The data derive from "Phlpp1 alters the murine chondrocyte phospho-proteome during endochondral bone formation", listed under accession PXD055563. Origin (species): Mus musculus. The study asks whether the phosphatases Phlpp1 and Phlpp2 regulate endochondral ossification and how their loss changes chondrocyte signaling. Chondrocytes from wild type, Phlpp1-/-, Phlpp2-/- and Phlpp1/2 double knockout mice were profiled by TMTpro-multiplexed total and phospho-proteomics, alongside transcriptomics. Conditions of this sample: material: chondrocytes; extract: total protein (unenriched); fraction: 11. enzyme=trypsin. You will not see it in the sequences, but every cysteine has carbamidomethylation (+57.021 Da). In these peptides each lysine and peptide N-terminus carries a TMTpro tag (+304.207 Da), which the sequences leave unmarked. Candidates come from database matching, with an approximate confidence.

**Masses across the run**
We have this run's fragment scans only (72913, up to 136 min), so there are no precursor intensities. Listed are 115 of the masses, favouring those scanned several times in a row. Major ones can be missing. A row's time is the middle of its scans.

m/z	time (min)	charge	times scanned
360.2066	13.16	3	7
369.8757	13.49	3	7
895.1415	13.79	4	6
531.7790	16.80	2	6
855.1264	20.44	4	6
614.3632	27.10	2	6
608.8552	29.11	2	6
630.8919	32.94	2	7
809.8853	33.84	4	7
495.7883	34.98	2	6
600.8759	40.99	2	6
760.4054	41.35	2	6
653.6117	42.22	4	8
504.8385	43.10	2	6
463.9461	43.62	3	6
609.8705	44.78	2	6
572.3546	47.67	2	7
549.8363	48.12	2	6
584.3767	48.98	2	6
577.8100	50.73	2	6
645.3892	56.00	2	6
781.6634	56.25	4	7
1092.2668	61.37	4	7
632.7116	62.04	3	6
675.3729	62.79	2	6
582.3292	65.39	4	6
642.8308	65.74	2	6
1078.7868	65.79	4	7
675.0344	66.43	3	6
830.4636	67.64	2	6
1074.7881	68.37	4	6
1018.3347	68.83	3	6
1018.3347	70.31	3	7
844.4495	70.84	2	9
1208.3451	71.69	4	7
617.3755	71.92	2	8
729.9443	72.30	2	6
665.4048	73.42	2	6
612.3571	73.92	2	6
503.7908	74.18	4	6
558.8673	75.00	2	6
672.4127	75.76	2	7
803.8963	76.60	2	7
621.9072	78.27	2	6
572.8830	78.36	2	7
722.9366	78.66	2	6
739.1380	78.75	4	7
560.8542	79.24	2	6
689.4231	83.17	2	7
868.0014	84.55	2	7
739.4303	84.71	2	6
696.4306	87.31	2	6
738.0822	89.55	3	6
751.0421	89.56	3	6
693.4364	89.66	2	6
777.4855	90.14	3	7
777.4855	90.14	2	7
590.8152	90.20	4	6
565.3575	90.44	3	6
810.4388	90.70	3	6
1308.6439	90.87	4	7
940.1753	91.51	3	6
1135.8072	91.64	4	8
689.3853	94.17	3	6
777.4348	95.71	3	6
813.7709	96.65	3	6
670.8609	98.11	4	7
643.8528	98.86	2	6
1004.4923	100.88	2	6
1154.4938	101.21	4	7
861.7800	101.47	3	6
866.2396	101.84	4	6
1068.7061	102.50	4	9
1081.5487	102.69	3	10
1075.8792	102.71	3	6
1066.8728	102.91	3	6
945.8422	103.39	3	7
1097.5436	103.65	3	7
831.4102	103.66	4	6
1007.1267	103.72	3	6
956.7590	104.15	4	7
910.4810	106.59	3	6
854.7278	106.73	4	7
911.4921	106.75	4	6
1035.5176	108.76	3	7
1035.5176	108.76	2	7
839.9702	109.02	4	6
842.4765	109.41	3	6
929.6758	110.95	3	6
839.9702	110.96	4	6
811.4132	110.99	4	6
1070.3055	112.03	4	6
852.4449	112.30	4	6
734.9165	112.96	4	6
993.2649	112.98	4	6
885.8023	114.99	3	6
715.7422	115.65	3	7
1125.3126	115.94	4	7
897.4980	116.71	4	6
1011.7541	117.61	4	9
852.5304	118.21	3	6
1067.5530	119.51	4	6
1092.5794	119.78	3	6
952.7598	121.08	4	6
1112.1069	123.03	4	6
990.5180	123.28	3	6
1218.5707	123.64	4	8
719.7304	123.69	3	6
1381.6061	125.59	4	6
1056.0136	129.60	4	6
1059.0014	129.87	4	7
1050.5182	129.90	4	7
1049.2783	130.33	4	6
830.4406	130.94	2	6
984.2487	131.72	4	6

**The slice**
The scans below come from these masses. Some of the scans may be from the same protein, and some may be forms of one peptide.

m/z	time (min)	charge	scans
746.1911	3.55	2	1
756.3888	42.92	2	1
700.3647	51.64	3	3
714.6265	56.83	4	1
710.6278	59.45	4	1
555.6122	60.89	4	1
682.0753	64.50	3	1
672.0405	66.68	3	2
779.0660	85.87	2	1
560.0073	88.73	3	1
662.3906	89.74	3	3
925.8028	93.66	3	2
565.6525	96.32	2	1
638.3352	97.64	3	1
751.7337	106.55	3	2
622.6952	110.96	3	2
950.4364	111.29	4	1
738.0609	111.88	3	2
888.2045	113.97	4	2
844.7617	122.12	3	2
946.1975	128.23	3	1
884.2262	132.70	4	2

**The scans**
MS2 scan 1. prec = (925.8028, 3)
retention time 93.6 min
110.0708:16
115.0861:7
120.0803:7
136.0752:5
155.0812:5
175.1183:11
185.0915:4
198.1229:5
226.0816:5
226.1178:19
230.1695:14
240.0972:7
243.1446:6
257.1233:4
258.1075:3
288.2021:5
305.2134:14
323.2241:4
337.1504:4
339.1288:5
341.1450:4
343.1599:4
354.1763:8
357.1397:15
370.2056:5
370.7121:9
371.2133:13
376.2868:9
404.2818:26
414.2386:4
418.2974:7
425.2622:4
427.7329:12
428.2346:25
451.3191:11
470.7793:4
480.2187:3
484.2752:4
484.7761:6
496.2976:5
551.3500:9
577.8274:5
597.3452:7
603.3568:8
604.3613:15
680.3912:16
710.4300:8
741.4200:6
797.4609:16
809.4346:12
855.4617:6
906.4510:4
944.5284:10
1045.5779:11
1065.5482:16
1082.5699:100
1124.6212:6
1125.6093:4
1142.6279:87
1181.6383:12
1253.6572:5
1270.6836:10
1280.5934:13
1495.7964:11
Explained peaks: H immonium = 110.0708; F immonium = 120.0803; int(PG) = 155.0812; y1 = 175.1183; int(PQ-CO) = 198.1229; int(PQ) = 226.1178; int(QQ) = 257.1233; y2 = 288.2021; cleaved tag = 305.2134; int(DPQ) = 341.1450; int(PQQ) = 354.1763; int(DPGS) = 357.1397; a1 = 376.2868; b1 = 404.2818; y3 = 425.2622; y4 = 496.2976; b2 = 551.3500; y5 = 597.3452; b3 = 680.3912; y6 = 710.4300; y7 = 797.4609; b4 = 809.4346; b5-H2O = 906.4510; y8 = 944.5284; y9 = 1045.5779; y10-H2O = 1124.6212; y10-NH3 = 1125.6093; y10 = 1142.6279; y11-NH3 = 1253.6572; y11 = 1270.6836; b9 = 1280.5934; y13 = 1495.7964
Possible peptides:
* VFEEDPGSDPQQPTFSLTAHLR (99%)
Protein: Probable cytosolic iron-sulfur protein assembly protein CIAO1 (Ciao1, Q99KN2)

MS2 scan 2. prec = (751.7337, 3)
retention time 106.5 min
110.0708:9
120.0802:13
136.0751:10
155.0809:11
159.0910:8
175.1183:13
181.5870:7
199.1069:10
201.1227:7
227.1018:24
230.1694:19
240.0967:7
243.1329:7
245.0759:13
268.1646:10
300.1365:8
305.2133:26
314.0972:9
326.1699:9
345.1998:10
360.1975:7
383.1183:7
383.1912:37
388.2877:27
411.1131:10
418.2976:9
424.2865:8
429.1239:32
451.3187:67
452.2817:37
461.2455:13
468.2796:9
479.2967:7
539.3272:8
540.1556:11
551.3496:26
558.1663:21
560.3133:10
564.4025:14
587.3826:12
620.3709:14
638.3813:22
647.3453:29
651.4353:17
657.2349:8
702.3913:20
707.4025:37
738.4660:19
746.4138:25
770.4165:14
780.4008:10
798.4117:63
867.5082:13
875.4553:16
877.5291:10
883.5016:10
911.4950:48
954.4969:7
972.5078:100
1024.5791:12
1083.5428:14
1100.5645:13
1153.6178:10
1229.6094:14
Explained peaks: F immonium = 120.0802; y1 = 175.1183; int(PE-CO) = 199.1069; int(VT) = 201.1227; int(PE) = 227.1018; int(LE) = 243.1329; cleaved tag = 305.2133; int(PEV) = 326.1699; y4 = 360.1975; a1 = 424.2865; b1 = 452.2817; y5 = 461.2455; b2 = 551.3496; y6 = 560.3133; b3-H2O = 620.3709; b3 = 638.3813; y7 = 647.3453; y8 = 746.4138; a4 = 770.4165; b4-H2O = 780.4008; b4 = 798.4117; y9 = 875.4553; a5 = 883.5016; b5 = 911.4950; y10-H2O = 954.4969; y10 = 972.5078; b6 = 1024.5791; y11-NH3 = 1083.5428; y11 = 1100.5645; b7 = 1153.6178; y12 = 1229.6094
Possible peptides:
* FVSCLLEQPEVSVTGAGR (99%)
Protein: Rab3 GTPase-activating protein catalytic subunit (Rab3gap1, Q80UJ7)

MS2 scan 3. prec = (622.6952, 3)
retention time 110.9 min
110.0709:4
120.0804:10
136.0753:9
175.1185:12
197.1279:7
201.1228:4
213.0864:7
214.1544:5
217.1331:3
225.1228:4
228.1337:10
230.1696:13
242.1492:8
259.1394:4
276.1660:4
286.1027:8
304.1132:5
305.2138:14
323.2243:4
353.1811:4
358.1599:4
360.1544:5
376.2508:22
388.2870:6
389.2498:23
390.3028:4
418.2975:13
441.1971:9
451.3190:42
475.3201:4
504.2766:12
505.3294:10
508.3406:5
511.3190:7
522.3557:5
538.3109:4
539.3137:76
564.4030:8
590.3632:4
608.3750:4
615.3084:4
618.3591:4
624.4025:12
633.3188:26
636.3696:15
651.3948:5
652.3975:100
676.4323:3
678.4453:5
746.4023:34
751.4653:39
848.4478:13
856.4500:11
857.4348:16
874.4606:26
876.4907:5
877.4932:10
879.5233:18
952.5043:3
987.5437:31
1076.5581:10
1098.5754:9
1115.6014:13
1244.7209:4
Explained peaks: Y immonium = 136.0753; y1 = 175.1185; int(QL-CO) = 214.1544; int(VQ) = 228.1337; int(QL) = 242.1492; y2-NH3 = 259.1394; y2 = 276.1660; cleaved tag = 305.2138; int(IED) = 358.1599; b1 = 376.2508; y3 = 389.2498; y4 = 504.2766; a2 = 511.3190; b2 = 539.3137; y5-H2O = 615.3084; a3 = 624.4025; y5 = 633.3188; b3 = 652.3975; y6 = 746.4023; b4 = 751.4653; y7-H2O = 856.4500; y7-NH3 = 857.4348; y7 = 874.4606; b5 = 879.5233; y8 = 987.5437; y9-NH3 = 1098.5754; y9 = 1115.6014
Possible peptides:
* AYIVQLQIEDLTR (99%)
Protein: Splicing factor 1 (Sf1, Q64213)

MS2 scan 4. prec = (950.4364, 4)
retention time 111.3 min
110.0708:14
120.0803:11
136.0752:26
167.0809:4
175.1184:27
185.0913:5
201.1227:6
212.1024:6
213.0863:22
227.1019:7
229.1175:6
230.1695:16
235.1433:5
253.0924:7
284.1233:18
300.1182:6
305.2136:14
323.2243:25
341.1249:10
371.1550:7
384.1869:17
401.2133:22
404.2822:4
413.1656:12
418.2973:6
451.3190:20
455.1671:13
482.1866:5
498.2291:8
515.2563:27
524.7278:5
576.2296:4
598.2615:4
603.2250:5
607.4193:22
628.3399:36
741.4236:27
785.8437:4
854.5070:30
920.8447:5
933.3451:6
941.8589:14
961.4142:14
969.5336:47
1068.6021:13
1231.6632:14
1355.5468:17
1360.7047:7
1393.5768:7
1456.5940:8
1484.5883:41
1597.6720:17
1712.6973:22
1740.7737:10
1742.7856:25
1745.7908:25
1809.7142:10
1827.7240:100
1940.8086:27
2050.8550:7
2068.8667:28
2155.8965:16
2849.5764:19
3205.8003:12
Explained peaks: H immonium = 110.0708; F immonium = 120.0803; Y immonium = 136.0752; int(SP-H2O) = 167.0809; y1 = 175.1184; int(SP) = 185.0913; int(ID-CO) = 201.1227; int(NP) = 212.1024; int(PD) = 213.0863; int(PE) = 227.1019; int(ID) = 229.1175; int(PDA) = 284.1233; int(SPD) = 300.1182; cleaved tag = 305.2136; int(SPDA) = 371.1550; y3-NH3 = 384.1869; y3 = 401.2133; int(PDAE) = 413.1656; y4-NH3 = 498.2291; y4 = 515.2563; b7(2+) = 524.7278; int(PDAEY) = 576.2296; b8(2+) = 598.2615; y5 = 628.3399; y6 = 741.4236; y7 = 854.5070; b6 = 961.4142; y8 = 969.5336; y9 = 1068.6021; y10 = 1231.6632; b9 = 1355.5468; y11 = 1360.7047; a10 = 1456.5940; b10 = 1484.5883; b11 = 1597.6720; b12 = 1712.6973; b13-H2O = 1809.7142; b13 = 1827.7240; b14 = 1940.8086; b15-H2O = 2050.8550; b15 = 2068.8667; b16 = 2155.8965
Possible peptides:
* HDDSSDSFCEIDDIQSPDAEYVDLLLNPER (99%)
Protein: ERO1-like protein alpha (Ero1a, Q8R180)

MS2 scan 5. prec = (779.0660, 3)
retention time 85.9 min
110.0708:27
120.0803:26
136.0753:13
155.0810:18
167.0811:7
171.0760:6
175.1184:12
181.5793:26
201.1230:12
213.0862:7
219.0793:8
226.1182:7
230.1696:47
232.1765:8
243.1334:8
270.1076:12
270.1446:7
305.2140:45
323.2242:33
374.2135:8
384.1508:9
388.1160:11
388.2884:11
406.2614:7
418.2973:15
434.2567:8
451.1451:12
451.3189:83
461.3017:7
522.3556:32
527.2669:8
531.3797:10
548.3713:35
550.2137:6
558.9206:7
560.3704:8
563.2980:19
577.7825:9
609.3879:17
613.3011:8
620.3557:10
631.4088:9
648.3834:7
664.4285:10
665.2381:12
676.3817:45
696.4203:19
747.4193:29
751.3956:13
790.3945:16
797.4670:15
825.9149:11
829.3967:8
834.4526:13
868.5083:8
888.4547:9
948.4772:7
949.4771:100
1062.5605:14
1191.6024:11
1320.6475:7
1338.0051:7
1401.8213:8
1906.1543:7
Explained peaks: int(M(+15.99)A) = 219.0793; int(EL) = 243.1334; cleaved tag = 305.2140; a1 = 406.2614; b1 = 434.2567; y1 = 451.3189; y2 = 522.3556; b2 = 563.2980; y3 = 609.3879; a3 = 648.3834; b3 = 676.3817; y4 = 696.4203; b4 = 747.4193; y5 = 797.4670; b5 = 834.4526; y6 = 868.5083; b6 = 949.4771; b7 = 1062.5605; b8 = 1191.6024; b9 = 1320.6475
Possible peptides:
* EELASDLEEM(+15.99)ATSSAK (99%)
Protein: Nucleolar protein 56 (Nop56, Q9D6Z1)

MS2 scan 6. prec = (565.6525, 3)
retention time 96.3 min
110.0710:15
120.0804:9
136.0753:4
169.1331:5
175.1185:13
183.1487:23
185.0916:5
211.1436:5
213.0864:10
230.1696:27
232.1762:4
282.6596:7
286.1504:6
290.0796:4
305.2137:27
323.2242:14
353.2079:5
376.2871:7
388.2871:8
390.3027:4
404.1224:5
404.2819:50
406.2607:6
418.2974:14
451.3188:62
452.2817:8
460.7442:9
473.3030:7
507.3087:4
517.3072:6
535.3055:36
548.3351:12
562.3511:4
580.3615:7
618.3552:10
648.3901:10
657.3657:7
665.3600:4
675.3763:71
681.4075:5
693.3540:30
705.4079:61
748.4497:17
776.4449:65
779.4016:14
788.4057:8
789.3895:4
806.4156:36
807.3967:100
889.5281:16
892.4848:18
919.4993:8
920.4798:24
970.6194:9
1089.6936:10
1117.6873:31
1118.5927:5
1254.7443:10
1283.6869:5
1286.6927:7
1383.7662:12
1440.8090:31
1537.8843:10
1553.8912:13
Explained peaks: y1 = 175.1185; y2-NH3 = 286.1504; cleaved tag = 305.2137; b1 = 406.2607; a2 = 507.3087; y4 = 517.3072; b2 = 535.3055; y5 = 618.3552; b3 = 648.3901; y6-H2O = 657.3657; y6 = 675.3763; b4 = 705.4079; a5 = 748.4497; b5 = 776.4449; y7-H2O = 788.4057; y7-NH3 = 789.3895; y7 = 806.4156; b6 = 889.5281; y8 = 919.4993
Possible peptides:
* TELGALMGTTLQR (99%)
Protein: Ubiquitin carboxyl-terminal hydrolase 4 (Usp4, P35123)

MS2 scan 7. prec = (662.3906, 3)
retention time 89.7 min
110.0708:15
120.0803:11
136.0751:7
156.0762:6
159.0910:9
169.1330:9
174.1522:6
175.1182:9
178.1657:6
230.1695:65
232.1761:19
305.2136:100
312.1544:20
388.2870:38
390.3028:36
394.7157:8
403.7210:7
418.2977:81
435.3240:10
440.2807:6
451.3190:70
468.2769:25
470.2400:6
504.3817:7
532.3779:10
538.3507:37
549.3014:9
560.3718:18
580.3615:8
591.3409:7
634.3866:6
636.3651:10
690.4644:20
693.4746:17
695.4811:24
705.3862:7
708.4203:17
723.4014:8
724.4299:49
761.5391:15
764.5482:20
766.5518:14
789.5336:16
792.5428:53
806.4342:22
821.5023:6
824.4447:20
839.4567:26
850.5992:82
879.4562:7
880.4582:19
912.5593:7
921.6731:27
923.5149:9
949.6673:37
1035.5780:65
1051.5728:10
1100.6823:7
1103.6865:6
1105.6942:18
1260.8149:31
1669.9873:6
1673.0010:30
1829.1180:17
Explained peaks: Y immonium = 136.0751; cleaved tag = 305.2136; a1 = 440.2807; y1 = 451.3190; b1 = 468.2769; y2 = 580.3615; b3 = 636.3651; b4-H2O = 705.3862; y4 = 708.4203; b4 = 723.4014; b5-H2O = 806.4342; y5 = 821.5023; b5 = 824.4447; b6 = 923.5149; b7 = 1051.5728
Possible peptides:
* YPASTVQILGAEK (99%)
Protein: Nucleolar protein 56 (Nop56, Q9D6Z1)

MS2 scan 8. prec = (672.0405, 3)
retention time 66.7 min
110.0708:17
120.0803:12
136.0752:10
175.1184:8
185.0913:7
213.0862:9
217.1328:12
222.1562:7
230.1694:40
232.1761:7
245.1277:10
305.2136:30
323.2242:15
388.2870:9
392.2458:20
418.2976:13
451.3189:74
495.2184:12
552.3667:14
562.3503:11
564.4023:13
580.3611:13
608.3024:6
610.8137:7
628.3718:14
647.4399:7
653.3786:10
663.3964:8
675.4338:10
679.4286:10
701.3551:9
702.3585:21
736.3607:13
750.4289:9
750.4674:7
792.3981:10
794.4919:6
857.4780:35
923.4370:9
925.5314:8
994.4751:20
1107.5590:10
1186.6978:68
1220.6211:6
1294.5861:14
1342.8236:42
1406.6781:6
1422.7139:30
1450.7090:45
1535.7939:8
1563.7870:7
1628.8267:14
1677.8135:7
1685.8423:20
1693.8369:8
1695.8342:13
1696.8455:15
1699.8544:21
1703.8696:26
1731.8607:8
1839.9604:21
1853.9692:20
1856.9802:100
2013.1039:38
Explained peaks: F immonium = 120.0803; cleaved tag = 305.2136; b1 = 392.2458; y1 = 451.3189; y2 = 564.4023; b8(2+) = 610.8137; b3-NH3 = 628.3718; y3-H2O = 675.4338; y4 = 794.4919; b5 = 857.4780; b8 = 1220.6211; a10 = 1422.7139; b10 = 1450.7090; a11 = 1535.7939; b11 = 1563.7870
Possible peptides:
* SPRPDSFETEIK (90%)
Protein: Rab3 GTPase-activating protein non-catalytic subunit (Rab3gap2, Q8BMG7)

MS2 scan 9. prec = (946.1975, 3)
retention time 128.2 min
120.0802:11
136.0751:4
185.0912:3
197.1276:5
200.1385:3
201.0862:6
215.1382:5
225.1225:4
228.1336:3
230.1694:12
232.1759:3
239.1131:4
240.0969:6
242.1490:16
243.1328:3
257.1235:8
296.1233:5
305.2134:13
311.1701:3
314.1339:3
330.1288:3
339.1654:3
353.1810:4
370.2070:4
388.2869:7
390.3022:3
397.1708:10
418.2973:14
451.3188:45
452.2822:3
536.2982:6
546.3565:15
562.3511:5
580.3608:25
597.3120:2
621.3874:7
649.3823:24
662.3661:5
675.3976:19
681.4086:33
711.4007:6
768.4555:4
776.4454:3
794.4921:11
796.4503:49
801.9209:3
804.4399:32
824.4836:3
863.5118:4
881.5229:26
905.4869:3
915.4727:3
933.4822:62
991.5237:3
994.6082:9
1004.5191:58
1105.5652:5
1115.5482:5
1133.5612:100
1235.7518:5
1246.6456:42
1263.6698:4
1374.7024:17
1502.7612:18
Explained peaks: int(LT-H2O) = 197.1276; int(QV-CO) = 200.1385; int(EA) = 201.0862; int(LT) = 215.1382; int(EL-H2O) = 225.1225; int(QV) = 228.1336; int(LQ) = 242.1490; int(EL) = 243.1328; int(QQ) = 257.1235; cleaved tag = 305.2134; int(EEA) = 330.1288; int(LQQ) = 370.2070; a1 = 390.3022; b1 = 418.2973; y1 = 451.3188; b2 = 546.3565; y2-H2O = 562.3511; y2 = 580.3608; b3 = 675.3976; y3 = 681.4086; a4 = 776.4454; y4 = 794.4921; b4 = 804.4399; y5-H2O = 863.5118; y5 = 881.5229; a5 = 905.4869; b5-H2O = 915.4727; b5 = 933.4822; y6 = 994.6082; b6 = 1004.5191; a7 = 1105.5652; b7-H2O = 1115.5482; b7 = 1133.5612; y8 = 1235.7518; b8 = 1246.6456; b9 = 1374.7024; b10 = 1502.7612
Possible peptides:
* LQEEEAELQQVLQLSLTEK (99%)
Protein: Ankyrin repeat domain-containing protein 13A (Ankrd13a, Q80UP5)

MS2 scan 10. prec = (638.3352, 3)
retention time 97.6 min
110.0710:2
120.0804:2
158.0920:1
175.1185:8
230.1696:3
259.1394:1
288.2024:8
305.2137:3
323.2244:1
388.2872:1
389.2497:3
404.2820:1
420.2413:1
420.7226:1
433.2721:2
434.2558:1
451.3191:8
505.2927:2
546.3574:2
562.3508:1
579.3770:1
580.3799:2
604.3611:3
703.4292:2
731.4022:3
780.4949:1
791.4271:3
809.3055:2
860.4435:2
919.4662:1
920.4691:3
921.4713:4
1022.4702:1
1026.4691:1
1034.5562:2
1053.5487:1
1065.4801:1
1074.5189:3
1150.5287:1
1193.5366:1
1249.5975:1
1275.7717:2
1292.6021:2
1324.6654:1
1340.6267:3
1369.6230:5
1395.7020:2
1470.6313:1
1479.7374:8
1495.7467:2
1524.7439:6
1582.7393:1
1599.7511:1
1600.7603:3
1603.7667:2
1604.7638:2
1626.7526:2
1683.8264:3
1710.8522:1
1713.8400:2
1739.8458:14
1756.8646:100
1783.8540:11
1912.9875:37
Explained peaks: y1-NH3 = 158.0920; y1 = 175.1185; y2-NH3 = 259.1394; cleaved tag = 305.2137; y3 = 389.2497; b1 = 434.2558; b2 = 505.2927; b3 = 604.3611; b4 = 703.4292; y7 = 731.4022; y8 = 860.4435; b7 = 1053.5487; y10-NH3 = 1065.4801; y11-NH3 = 1193.5366; y12-NH3 = 1292.6021; b10 = 1324.6654; b11 = 1395.7020; y14 = 1479.7374; b12 = 1524.7439; p = 1912.9875
Possible peptides:
* EAVVQAEEAAAEITR plus a sodium ion in place of a proton (+21.982 Da), site not determined (90%)
Protein: Nucleolar protein 56 (Nop56, Q9D6Z1)

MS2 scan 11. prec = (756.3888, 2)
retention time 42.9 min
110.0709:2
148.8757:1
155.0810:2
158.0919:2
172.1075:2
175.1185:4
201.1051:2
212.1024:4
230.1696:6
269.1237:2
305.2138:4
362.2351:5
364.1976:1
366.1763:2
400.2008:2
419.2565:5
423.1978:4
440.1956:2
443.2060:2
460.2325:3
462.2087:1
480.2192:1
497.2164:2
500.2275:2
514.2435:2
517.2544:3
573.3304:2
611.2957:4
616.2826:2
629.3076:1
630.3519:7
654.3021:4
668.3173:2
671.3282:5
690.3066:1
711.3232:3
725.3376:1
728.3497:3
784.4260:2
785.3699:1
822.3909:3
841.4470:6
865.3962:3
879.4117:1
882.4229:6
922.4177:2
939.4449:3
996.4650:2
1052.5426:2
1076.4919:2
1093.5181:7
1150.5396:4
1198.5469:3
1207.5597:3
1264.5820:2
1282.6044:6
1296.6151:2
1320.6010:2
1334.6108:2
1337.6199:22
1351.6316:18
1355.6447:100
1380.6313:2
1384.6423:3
Explained peaks: y1-NH3 = 158.0919; y1 = 175.1185; int(GPG) = 212.1024; int(GPGG) = 269.1237; cleaved tag = 305.2138; b1 = 362.2351; int(PGGPG) = 366.1763; b2 = 419.2565; int(PGGPGG) = 423.1978; int(PGGPM) = 440.1956; y4-NH3 = 443.2060; y4 = 460.2325; int(PGGPMG) = 497.2164; y5-NH3 = 500.2275; y5 = 517.2544; b4 = 573.3304; b5 = 630.3519; y7-NH3 = 654.3021; y7 = 671.3282; y8-NH3 = 711.3232; y8 = 728.3497; b7 = 784.4260; y9 = 785.3699; b8 = 841.4470; y10-NH3 = 865.3962; y10 = 882.4229; y11-NH3 = 922.4177; y11 = 939.4449; y12 = 996.4650; b11 = 1052.5426; y13-NH3 = 1076.4919; y13 = 1093.5181; y14 = 1150.5396
Possible peptides:
* GGPGGPGGPGGPMGR (99%)
Protein: RNA-binding protein EWS (Ewsr1, Q61545)

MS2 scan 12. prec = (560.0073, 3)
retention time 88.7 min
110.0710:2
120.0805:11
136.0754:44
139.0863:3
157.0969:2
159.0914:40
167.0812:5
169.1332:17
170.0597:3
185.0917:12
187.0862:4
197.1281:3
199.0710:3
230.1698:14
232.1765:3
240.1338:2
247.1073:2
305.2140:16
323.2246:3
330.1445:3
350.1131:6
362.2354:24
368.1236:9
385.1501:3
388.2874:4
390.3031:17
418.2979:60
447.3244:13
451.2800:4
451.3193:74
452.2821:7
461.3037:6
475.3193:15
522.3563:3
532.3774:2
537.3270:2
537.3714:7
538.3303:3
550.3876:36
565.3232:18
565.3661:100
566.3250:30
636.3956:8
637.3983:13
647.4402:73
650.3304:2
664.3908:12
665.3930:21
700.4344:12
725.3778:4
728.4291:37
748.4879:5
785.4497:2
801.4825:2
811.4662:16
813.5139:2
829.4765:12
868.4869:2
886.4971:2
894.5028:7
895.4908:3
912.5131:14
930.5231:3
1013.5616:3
Explained peaks: F immonium = 120.0805; Y immonium = 136.0754; int(PV-CO) = 169.1332; int(PV) = 197.1281; cleaved tag = 305.2140; a1 = 390.3031; b1 = 418.2979; y1 = 451.3193; y2-H2O = 532.3774; a2 = 537.3714; y2 = 550.3876; b2 = 565.3661; y3 = 647.4402; a3 = 700.4344; b3 = 728.4291; y4 = 748.4879; a4 = 801.4825; b4-H2O = 811.4662; b4 = 829.4765; b5-H2O = 912.5131; b5 = 930.5231; b6-H2O = 1013.5616
Possible peptides:
* IFYTTTPVK (99%)
Protein: Endoribonuclease LACTB2 (Lactb2, Q99KR3)

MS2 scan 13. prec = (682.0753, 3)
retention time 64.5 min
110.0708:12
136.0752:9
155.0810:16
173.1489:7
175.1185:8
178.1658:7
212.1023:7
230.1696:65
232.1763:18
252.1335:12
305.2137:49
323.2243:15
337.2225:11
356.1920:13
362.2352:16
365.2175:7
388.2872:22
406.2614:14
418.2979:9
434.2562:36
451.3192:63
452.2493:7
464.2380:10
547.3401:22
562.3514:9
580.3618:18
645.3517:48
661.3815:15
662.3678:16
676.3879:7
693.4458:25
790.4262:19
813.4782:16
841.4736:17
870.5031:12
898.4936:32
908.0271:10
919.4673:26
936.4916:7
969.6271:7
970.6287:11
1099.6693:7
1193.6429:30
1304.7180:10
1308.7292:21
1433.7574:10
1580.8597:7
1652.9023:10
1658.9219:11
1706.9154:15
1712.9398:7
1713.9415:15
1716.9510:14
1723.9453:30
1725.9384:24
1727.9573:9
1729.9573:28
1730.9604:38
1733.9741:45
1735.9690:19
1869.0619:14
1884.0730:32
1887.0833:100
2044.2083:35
Explained peaks: cleaved tag = 305.2137; a1 = 406.2614; b1 = 434.2562; y1 = 451.3192; b2 = 547.3401; y2-H2O = 562.3514; y2 = 580.3618; b3 = 661.3815; b6(2+) = 676.3879; y3 = 693.4458; b4 = 790.4262; b5 = 919.4673; p = 2044.2083
Possible peptides:
* ELNEEKLEK (99%)
Protein: Nucleolar protein 56 (Nop56, Q9D6Z1)

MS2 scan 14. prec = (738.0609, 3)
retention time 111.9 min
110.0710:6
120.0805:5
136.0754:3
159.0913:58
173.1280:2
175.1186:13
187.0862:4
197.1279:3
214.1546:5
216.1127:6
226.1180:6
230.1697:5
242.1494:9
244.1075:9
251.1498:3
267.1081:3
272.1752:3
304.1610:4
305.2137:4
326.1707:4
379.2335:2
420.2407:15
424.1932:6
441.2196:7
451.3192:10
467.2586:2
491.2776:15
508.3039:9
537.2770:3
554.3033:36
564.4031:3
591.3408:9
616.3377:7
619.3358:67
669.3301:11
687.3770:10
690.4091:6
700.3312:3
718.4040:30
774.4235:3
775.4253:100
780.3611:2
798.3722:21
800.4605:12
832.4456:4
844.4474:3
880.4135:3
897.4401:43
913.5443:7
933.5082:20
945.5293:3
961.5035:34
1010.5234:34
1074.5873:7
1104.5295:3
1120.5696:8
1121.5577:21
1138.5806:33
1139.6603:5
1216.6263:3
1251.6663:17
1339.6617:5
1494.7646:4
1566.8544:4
Explained peaks: H immonium = 110.0710; W immonium = 159.0913; y1 = 175.1186; int(IQ-CO) = 214.1546; int(GW-CO) = 216.1127; int(IQ) = 242.1494; int(GW) = 244.1075; int(LH) = 251.1498; int(HE) = 267.1081; y2 = 304.1610; cleaved tag = 305.2137; b1 = 420.2407; y3-NH3 = 424.1932; y3 = 441.2196; b2 = 491.2776; y4-NH3 = 537.2770; y4 = 554.3033; a3 = 591.3408; b3 = 619.3358; y5 = 669.3301; a4 = 690.4091; b4 = 718.4040; b5 = 775.4253; y6-H2O = 780.3611; y6 = 798.3722; y7-NH3 = 880.4135; y7 = 897.4401; a6 = 933.5082; b6 = 961.5035; y8 = 1010.5234; b7 = 1074.5873; y9-H2O = 1120.5696; y9-NH3 = 1121.5577; y9 = 1138.5806; y10 = 1251.6663; y12 = 1494.7646
Possible peptides:
* DAQVGWIQIVEDLHER (99%)
Protein: Rab3 GTPase-activating protein non-catalytic subunit (Rab3gap2, Q8BMG7)

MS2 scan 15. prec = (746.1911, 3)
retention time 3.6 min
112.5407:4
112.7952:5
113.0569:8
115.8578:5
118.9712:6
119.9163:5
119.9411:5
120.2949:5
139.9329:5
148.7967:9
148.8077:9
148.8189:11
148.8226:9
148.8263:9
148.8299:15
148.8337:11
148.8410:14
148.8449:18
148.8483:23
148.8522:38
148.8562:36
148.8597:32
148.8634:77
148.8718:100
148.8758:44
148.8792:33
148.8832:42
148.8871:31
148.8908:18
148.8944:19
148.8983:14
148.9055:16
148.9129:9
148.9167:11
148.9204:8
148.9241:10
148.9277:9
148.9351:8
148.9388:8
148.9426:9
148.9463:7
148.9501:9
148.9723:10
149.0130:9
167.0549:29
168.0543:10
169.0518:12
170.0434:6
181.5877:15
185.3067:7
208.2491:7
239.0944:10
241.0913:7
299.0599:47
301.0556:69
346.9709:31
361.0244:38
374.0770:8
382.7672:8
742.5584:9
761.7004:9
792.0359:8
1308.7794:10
Explained peaks: nothing assigned
Possible peptides: unidentified

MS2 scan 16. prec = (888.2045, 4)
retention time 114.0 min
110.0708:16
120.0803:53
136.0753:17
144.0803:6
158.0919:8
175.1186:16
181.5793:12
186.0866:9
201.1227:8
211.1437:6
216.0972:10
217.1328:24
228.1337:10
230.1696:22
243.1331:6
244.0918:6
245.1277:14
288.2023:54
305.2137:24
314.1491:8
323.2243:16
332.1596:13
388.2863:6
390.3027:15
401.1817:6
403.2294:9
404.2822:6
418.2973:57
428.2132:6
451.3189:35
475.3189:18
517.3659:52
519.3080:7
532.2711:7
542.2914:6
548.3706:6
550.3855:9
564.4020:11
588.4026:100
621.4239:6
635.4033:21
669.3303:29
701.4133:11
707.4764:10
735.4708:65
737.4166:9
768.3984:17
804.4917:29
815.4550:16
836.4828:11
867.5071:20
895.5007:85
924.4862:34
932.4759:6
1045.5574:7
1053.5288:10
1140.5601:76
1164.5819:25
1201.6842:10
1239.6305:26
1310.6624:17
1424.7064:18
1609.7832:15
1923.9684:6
Explained peaks: H immonium = 110.0708; F immonium = 120.0803; y1-NH3 = 158.0919; y1 = 175.1186; int(NA) = 186.0866; int(SQ) = 216.0972; int(PF-CO) = 217.1328; int(QV) = 228.1337; int(LE) = 243.1331; int(EN) = 244.0918; int(PF) = 245.1277; y2 = 288.2023; cleaved tag = 305.2137; int(PFS-H2O) = 314.1491; int(PFS) = 332.1596; a1 = 390.3027; y3 = 403.2294; b1 = 418.2973; int(ALEN) = 428.2132; b2 = 517.3659; y4 = 532.2711; b3 = 588.4026; y5 = 669.3303; a4 = 707.4764; b4 = 735.4708; y6 = 768.3984; a5 = 867.5071; b5 = 895.5007; y8 = 924.4862; y9 = 1053.5288; y10 = 1140.5601; y11 = 1239.6305; y12 = 1310.6624; y13 = 1424.7064; y15 = 1609.7832; b15-NH3 = 1923.9684
Possible peptides:
* LVAFCPFSSSQVALENANAVSEGVVHEDLR (99%)
Protein: Nucleolar protein 56 (Nop56, Q9D6Z1)

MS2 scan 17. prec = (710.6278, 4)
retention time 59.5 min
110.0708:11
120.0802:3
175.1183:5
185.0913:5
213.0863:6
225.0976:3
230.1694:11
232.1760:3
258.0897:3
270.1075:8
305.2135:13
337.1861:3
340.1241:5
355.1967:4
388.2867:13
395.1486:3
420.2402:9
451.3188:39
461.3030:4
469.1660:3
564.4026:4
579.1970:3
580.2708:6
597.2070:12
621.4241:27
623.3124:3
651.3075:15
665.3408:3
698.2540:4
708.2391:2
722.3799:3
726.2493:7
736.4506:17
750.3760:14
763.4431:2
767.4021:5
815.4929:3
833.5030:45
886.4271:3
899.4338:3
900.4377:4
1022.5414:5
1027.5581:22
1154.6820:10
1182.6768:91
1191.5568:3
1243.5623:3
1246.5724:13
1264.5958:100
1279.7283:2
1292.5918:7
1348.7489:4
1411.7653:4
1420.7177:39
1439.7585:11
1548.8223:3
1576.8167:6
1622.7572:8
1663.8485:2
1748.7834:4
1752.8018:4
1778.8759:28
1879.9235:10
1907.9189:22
Explained peaks: H immonium = 110.0708; int(PD-CO) = 185.0913; int(PD) = 213.0863; int(HS) = 225.0976; int(PC) = 258.0897; int(PDG) = 270.1075; cleaved tag = 305.2135; int(HSD) = 340.1241; int(PCH) = 395.1486; b1 = 420.2402; y1 = 451.3188; int(HSDE) = 469.1660; y2 = 564.4026; b2 = 580.2708; int(PCHSD) = 597.2070; y3 = 621.4241; a3 = 623.3124; b3 = 651.3075; a4 = 722.3799; int(PCHSDE) = 726.2493; y4 = 736.4506; b4 = 750.3760; int(CAVK) = 763.4431; y5-H2O = 815.4929; y5 = 833.5030; a5 = 1154.6820; b5 = 1182.6768; b6 = 1279.7283; a7 = 1411.7653; b7 = 1439.7585; a8 = 1548.8223; b8 = 1576.8167; b9 = 1663.8485; b10 = 1778.8759; a11 = 1879.9235; b11 = 1907.9189
Possible peptides:
* DCAVKPCHSDEVPDGIK (99%)
Protein: ERO1-like protein alpha (Ero1a, Q8R180)

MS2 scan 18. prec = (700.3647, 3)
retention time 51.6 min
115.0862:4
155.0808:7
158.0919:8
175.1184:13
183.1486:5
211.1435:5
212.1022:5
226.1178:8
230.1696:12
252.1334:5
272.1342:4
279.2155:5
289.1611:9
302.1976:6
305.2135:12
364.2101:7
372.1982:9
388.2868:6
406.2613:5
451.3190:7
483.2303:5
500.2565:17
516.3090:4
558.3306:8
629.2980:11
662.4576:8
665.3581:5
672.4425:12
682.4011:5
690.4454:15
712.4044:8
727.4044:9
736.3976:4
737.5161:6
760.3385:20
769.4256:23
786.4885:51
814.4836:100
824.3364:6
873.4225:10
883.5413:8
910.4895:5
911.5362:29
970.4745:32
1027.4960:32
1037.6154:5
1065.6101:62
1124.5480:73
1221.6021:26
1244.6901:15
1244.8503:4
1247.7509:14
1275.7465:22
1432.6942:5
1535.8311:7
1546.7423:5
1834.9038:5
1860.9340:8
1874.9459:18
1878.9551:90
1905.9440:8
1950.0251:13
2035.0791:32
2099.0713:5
Explained peaks: y1-NH3 = 158.0919; y1 = 175.1184; int(GGP) = 212.1022; int(GPP) = 252.1334; y3-NH3 = 272.1342; y3 = 289.1611; b3(2+) = 302.1976; cleaved tag = 305.2135; y4-CH4SO = 372.1982; y5-CH4SO = 500.2565; y6-CH4SO = 629.2980; y7-CH4SO = 760.3385; a6 = 786.4885; b6 = 814.4836; y7 = 824.3364; y8-CH4SO = 873.4225; a7 = 883.5413; b7 = 911.5362; y9-CH4SO = 970.4745; y10-CH4SO = 1027.4960; a9 = 1037.6154; b9 = 1065.6101; y11-CH4SO = 1124.5480; y12-CH4SO = 1221.6021; a11 = 1247.7509; b11 = 1275.7465; y15-CH4SO = 1432.6942; b13 = 1535.8311; y17-CH4SO = 1546.7423; p = 2099.0713
Possible peptides:
* R(+28.03)GGPGGPPGPLMEQM(+15.99)GGR (25%)
* R(+28.03)GGPGGPPGPLM(+15.99)EQMGGR (10%)
Protein: RNA-binding protein EWS (Ewsr1, Q61545), if the peptide is right

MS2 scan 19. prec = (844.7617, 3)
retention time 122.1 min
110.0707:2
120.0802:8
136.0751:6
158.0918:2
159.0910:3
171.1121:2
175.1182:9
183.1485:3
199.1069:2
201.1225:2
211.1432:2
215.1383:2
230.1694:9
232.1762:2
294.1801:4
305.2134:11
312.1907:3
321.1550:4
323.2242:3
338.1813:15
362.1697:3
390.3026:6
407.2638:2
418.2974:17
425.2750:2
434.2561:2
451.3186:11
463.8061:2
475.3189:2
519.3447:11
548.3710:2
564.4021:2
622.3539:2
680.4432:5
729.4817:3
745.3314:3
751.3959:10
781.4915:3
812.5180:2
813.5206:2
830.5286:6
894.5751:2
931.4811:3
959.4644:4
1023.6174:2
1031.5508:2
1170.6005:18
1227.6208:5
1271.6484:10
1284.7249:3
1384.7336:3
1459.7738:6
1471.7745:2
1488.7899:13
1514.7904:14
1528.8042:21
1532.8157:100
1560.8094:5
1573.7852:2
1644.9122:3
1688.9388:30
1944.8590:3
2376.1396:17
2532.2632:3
Explained peaks: nothing assigned
Possible peptides: unknown

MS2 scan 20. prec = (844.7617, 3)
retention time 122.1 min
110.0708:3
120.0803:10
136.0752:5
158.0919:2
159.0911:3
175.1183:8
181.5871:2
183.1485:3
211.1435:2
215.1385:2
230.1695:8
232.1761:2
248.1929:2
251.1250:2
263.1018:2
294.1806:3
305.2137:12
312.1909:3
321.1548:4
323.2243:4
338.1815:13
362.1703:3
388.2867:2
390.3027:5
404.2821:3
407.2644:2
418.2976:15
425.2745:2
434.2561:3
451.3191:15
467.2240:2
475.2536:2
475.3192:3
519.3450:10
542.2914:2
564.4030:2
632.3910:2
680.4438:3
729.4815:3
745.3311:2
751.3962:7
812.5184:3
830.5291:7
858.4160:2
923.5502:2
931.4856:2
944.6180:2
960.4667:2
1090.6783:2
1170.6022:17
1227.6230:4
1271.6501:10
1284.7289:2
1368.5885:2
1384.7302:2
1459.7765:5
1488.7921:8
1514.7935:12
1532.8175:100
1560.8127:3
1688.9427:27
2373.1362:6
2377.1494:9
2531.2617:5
Explained peaks: nothing assigned
Possible peptides: unidentified

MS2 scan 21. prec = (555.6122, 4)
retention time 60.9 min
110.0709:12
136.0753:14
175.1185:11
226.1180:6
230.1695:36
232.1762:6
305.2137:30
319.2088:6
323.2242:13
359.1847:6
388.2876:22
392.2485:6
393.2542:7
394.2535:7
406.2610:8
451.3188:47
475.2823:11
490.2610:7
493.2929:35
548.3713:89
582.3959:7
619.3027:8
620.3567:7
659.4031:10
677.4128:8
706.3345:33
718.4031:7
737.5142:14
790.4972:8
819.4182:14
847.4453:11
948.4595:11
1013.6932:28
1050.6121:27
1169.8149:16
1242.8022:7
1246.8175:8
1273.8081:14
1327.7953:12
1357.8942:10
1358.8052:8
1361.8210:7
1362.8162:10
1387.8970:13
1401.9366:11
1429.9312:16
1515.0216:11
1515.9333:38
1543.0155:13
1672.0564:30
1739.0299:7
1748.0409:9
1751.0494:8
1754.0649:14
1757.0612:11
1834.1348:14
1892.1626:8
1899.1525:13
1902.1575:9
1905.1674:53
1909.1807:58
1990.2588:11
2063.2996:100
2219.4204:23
Explained peaks: Y immonium = 136.0753; cleaved tag = 305.2137; y1 = 451.3188; y2 = 548.3713; y3-H2O = 659.4031; y3 = 677.4128; b1 = 737.5142; y4 = 790.4972; y6 = 1050.6121; b2 = 1169.8149; a4 = 1401.9366; b4 = 1429.9312; a5 = 1515.0216; b5 = 1543.0155; b6 = 1672.0564; p = 2219.4204
Possible peptides:
* KKPYLEPK (99%)
Protein: Ubiquitin carboxyl-terminal hydrolase 4 (Usp4, P35123)

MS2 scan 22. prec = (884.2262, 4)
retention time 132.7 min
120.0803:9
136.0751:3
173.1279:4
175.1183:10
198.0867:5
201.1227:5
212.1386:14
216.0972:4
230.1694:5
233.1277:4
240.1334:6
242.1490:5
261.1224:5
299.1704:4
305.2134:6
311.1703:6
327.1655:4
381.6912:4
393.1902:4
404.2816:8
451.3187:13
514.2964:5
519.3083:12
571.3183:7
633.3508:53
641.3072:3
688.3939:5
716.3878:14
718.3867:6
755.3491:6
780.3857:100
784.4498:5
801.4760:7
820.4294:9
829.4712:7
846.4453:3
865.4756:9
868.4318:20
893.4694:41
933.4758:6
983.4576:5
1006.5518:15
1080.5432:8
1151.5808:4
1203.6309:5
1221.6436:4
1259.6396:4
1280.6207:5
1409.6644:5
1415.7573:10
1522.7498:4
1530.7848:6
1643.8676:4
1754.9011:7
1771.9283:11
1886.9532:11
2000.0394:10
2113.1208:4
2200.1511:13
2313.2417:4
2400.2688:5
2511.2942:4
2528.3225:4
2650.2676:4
Explained peaks: F immonium = 120.0803; int(SI-CO) = 173.1279; y1 = 175.1183; int(QS-H2O) = 198.0867; int(SI) = 201.1227; int(QS) = 216.0972; int(IQ) = 242.1490; cleaved tag = 305.2134; y3 = 393.1902; b1 = 404.2816; b2 = 519.3083; b3 = 633.3508; y5 = 641.3072; b4-CH4SO = 716.3878; y6 = 755.3491; b4 = 780.3857; b5-CH4SO = 829.4712; a5 = 865.4756; y7 = 868.4318; b5 = 893.4694; y8 = 983.4576; b6 = 1006.5518; b8-H2O = 1203.6309; b8 = 1221.6436; y9 = 1415.7573; y10 = 1530.7848; y11 = 1643.8676; y12-NH3 = 1754.9011; y12 = 1771.9283; y13 = 1886.9532; y14 = 2000.0394; y15 = 2113.1208; y16 = 2200.1511; y17 = 2313.2417; y18 = 2400.2688; y19-NH3 = 2511.2942; y19 = 2528.3225
Possible peptides:
* VDNM(+15.99)IIQSISLLDQLDKDINTFSMR (99%)
Protein: Nucleolar protein 56 (Nop56, Q9D6Z1)

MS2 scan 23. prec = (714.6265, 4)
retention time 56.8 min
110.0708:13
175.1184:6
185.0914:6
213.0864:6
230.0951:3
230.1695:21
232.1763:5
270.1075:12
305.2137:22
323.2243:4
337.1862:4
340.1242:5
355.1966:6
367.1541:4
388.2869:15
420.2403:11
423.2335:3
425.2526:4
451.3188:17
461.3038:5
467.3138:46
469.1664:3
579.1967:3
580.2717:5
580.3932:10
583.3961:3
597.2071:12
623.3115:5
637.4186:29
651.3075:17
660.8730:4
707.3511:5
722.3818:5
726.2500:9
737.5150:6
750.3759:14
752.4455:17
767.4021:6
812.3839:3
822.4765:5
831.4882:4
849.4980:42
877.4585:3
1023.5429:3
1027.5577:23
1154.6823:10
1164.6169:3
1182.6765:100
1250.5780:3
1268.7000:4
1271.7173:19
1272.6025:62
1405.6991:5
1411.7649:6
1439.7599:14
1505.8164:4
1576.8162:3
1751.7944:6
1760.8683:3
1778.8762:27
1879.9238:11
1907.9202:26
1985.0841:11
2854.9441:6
Explained peaks: nothing assigned
Possible peptides: no confident match

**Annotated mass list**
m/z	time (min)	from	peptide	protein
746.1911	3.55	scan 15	unknown	-
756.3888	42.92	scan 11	GGPGGPGGPGGPMGR	Ewsr1
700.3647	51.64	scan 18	R(+28.03)GGPGGPPGPLMEQM(+15.99)GGR (only a guess)	Ewsr1, if the peptide is right
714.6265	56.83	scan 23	unknown	-
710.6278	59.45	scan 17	DCAVKPCHSDEVPDGIK	Ero1a
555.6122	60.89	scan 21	KKPYLEPK	Usp4
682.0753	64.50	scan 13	ELNEEKLEK	Nop56
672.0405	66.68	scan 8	SPRPDSFETEIK	Rab3gap2
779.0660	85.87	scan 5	EELASDLEEM(+15.99)ATSSAK	Nop56
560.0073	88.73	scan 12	IFYTTTPVK	Lactb2
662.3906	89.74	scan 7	YPASTVQILGAEK	Nop56
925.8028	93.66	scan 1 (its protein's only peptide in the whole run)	VFEEDPGSDPQQPTFSLTAHLR	Ciao1 (rests on one peptide)
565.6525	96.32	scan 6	TELGALMGTTLQR	Usp4
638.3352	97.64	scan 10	EAVVQAEEAAAEITR and a sodium ion in place of a proton (+21.982 Da), position not fixed by the fragments	Nop56
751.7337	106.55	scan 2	FVSCLLEQPEVSVTGAGR	Rab3gap1
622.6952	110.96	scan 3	AYIVQLQIEDLTR	Sf1
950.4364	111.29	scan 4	HDDSSDSFCEIDDIQSPDAEYVDLLLNPER	Ero1a
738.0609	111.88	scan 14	DAQVGWIQIVEDLHER	Rab3gap2
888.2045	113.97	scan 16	LVAFCPFSSSQVALENANAVSEGVVHEDLR	Nop56
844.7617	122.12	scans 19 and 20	unknown	-
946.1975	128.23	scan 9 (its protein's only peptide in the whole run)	LQEEEAELQQVLQLSLTEK	Ankrd13a (rests on one peptide)
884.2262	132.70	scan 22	VDNM(+15.99)IIQSISLLDQLDKDINTFSMR	Nop56

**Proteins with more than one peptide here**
- Scans 4 and 17: 2 peptides of ERO1-like protein alpha (Ero1a, Q8R180). These scans cover residues 98-114 and 157-186 of its 464 residues.
- Scans 5, 7, 10, 13, 16 and 22: 6 peptides of Nucleolar protein 56 (Nop56, Q9D6Z1). These scans cover residues 48-77, 164-188, 222-230, 321-333, 423-437 and 509-524 of its 580 residues.
- Scans 6 and 21: 2 peptides of Ubiquitin carboxyl-terminal hydrolase 4 (Usp4, P35123). These scans cover residues 18-30 and 414-421 of its 962 residues.
- Scans 8 and 14: 2 peptides of Rab3 GTPase-activating protein non-catalytic subunit (Rab3gap2, Q8BMG7). These scans cover residues 425-440 and 566-577 of its 1366 residues.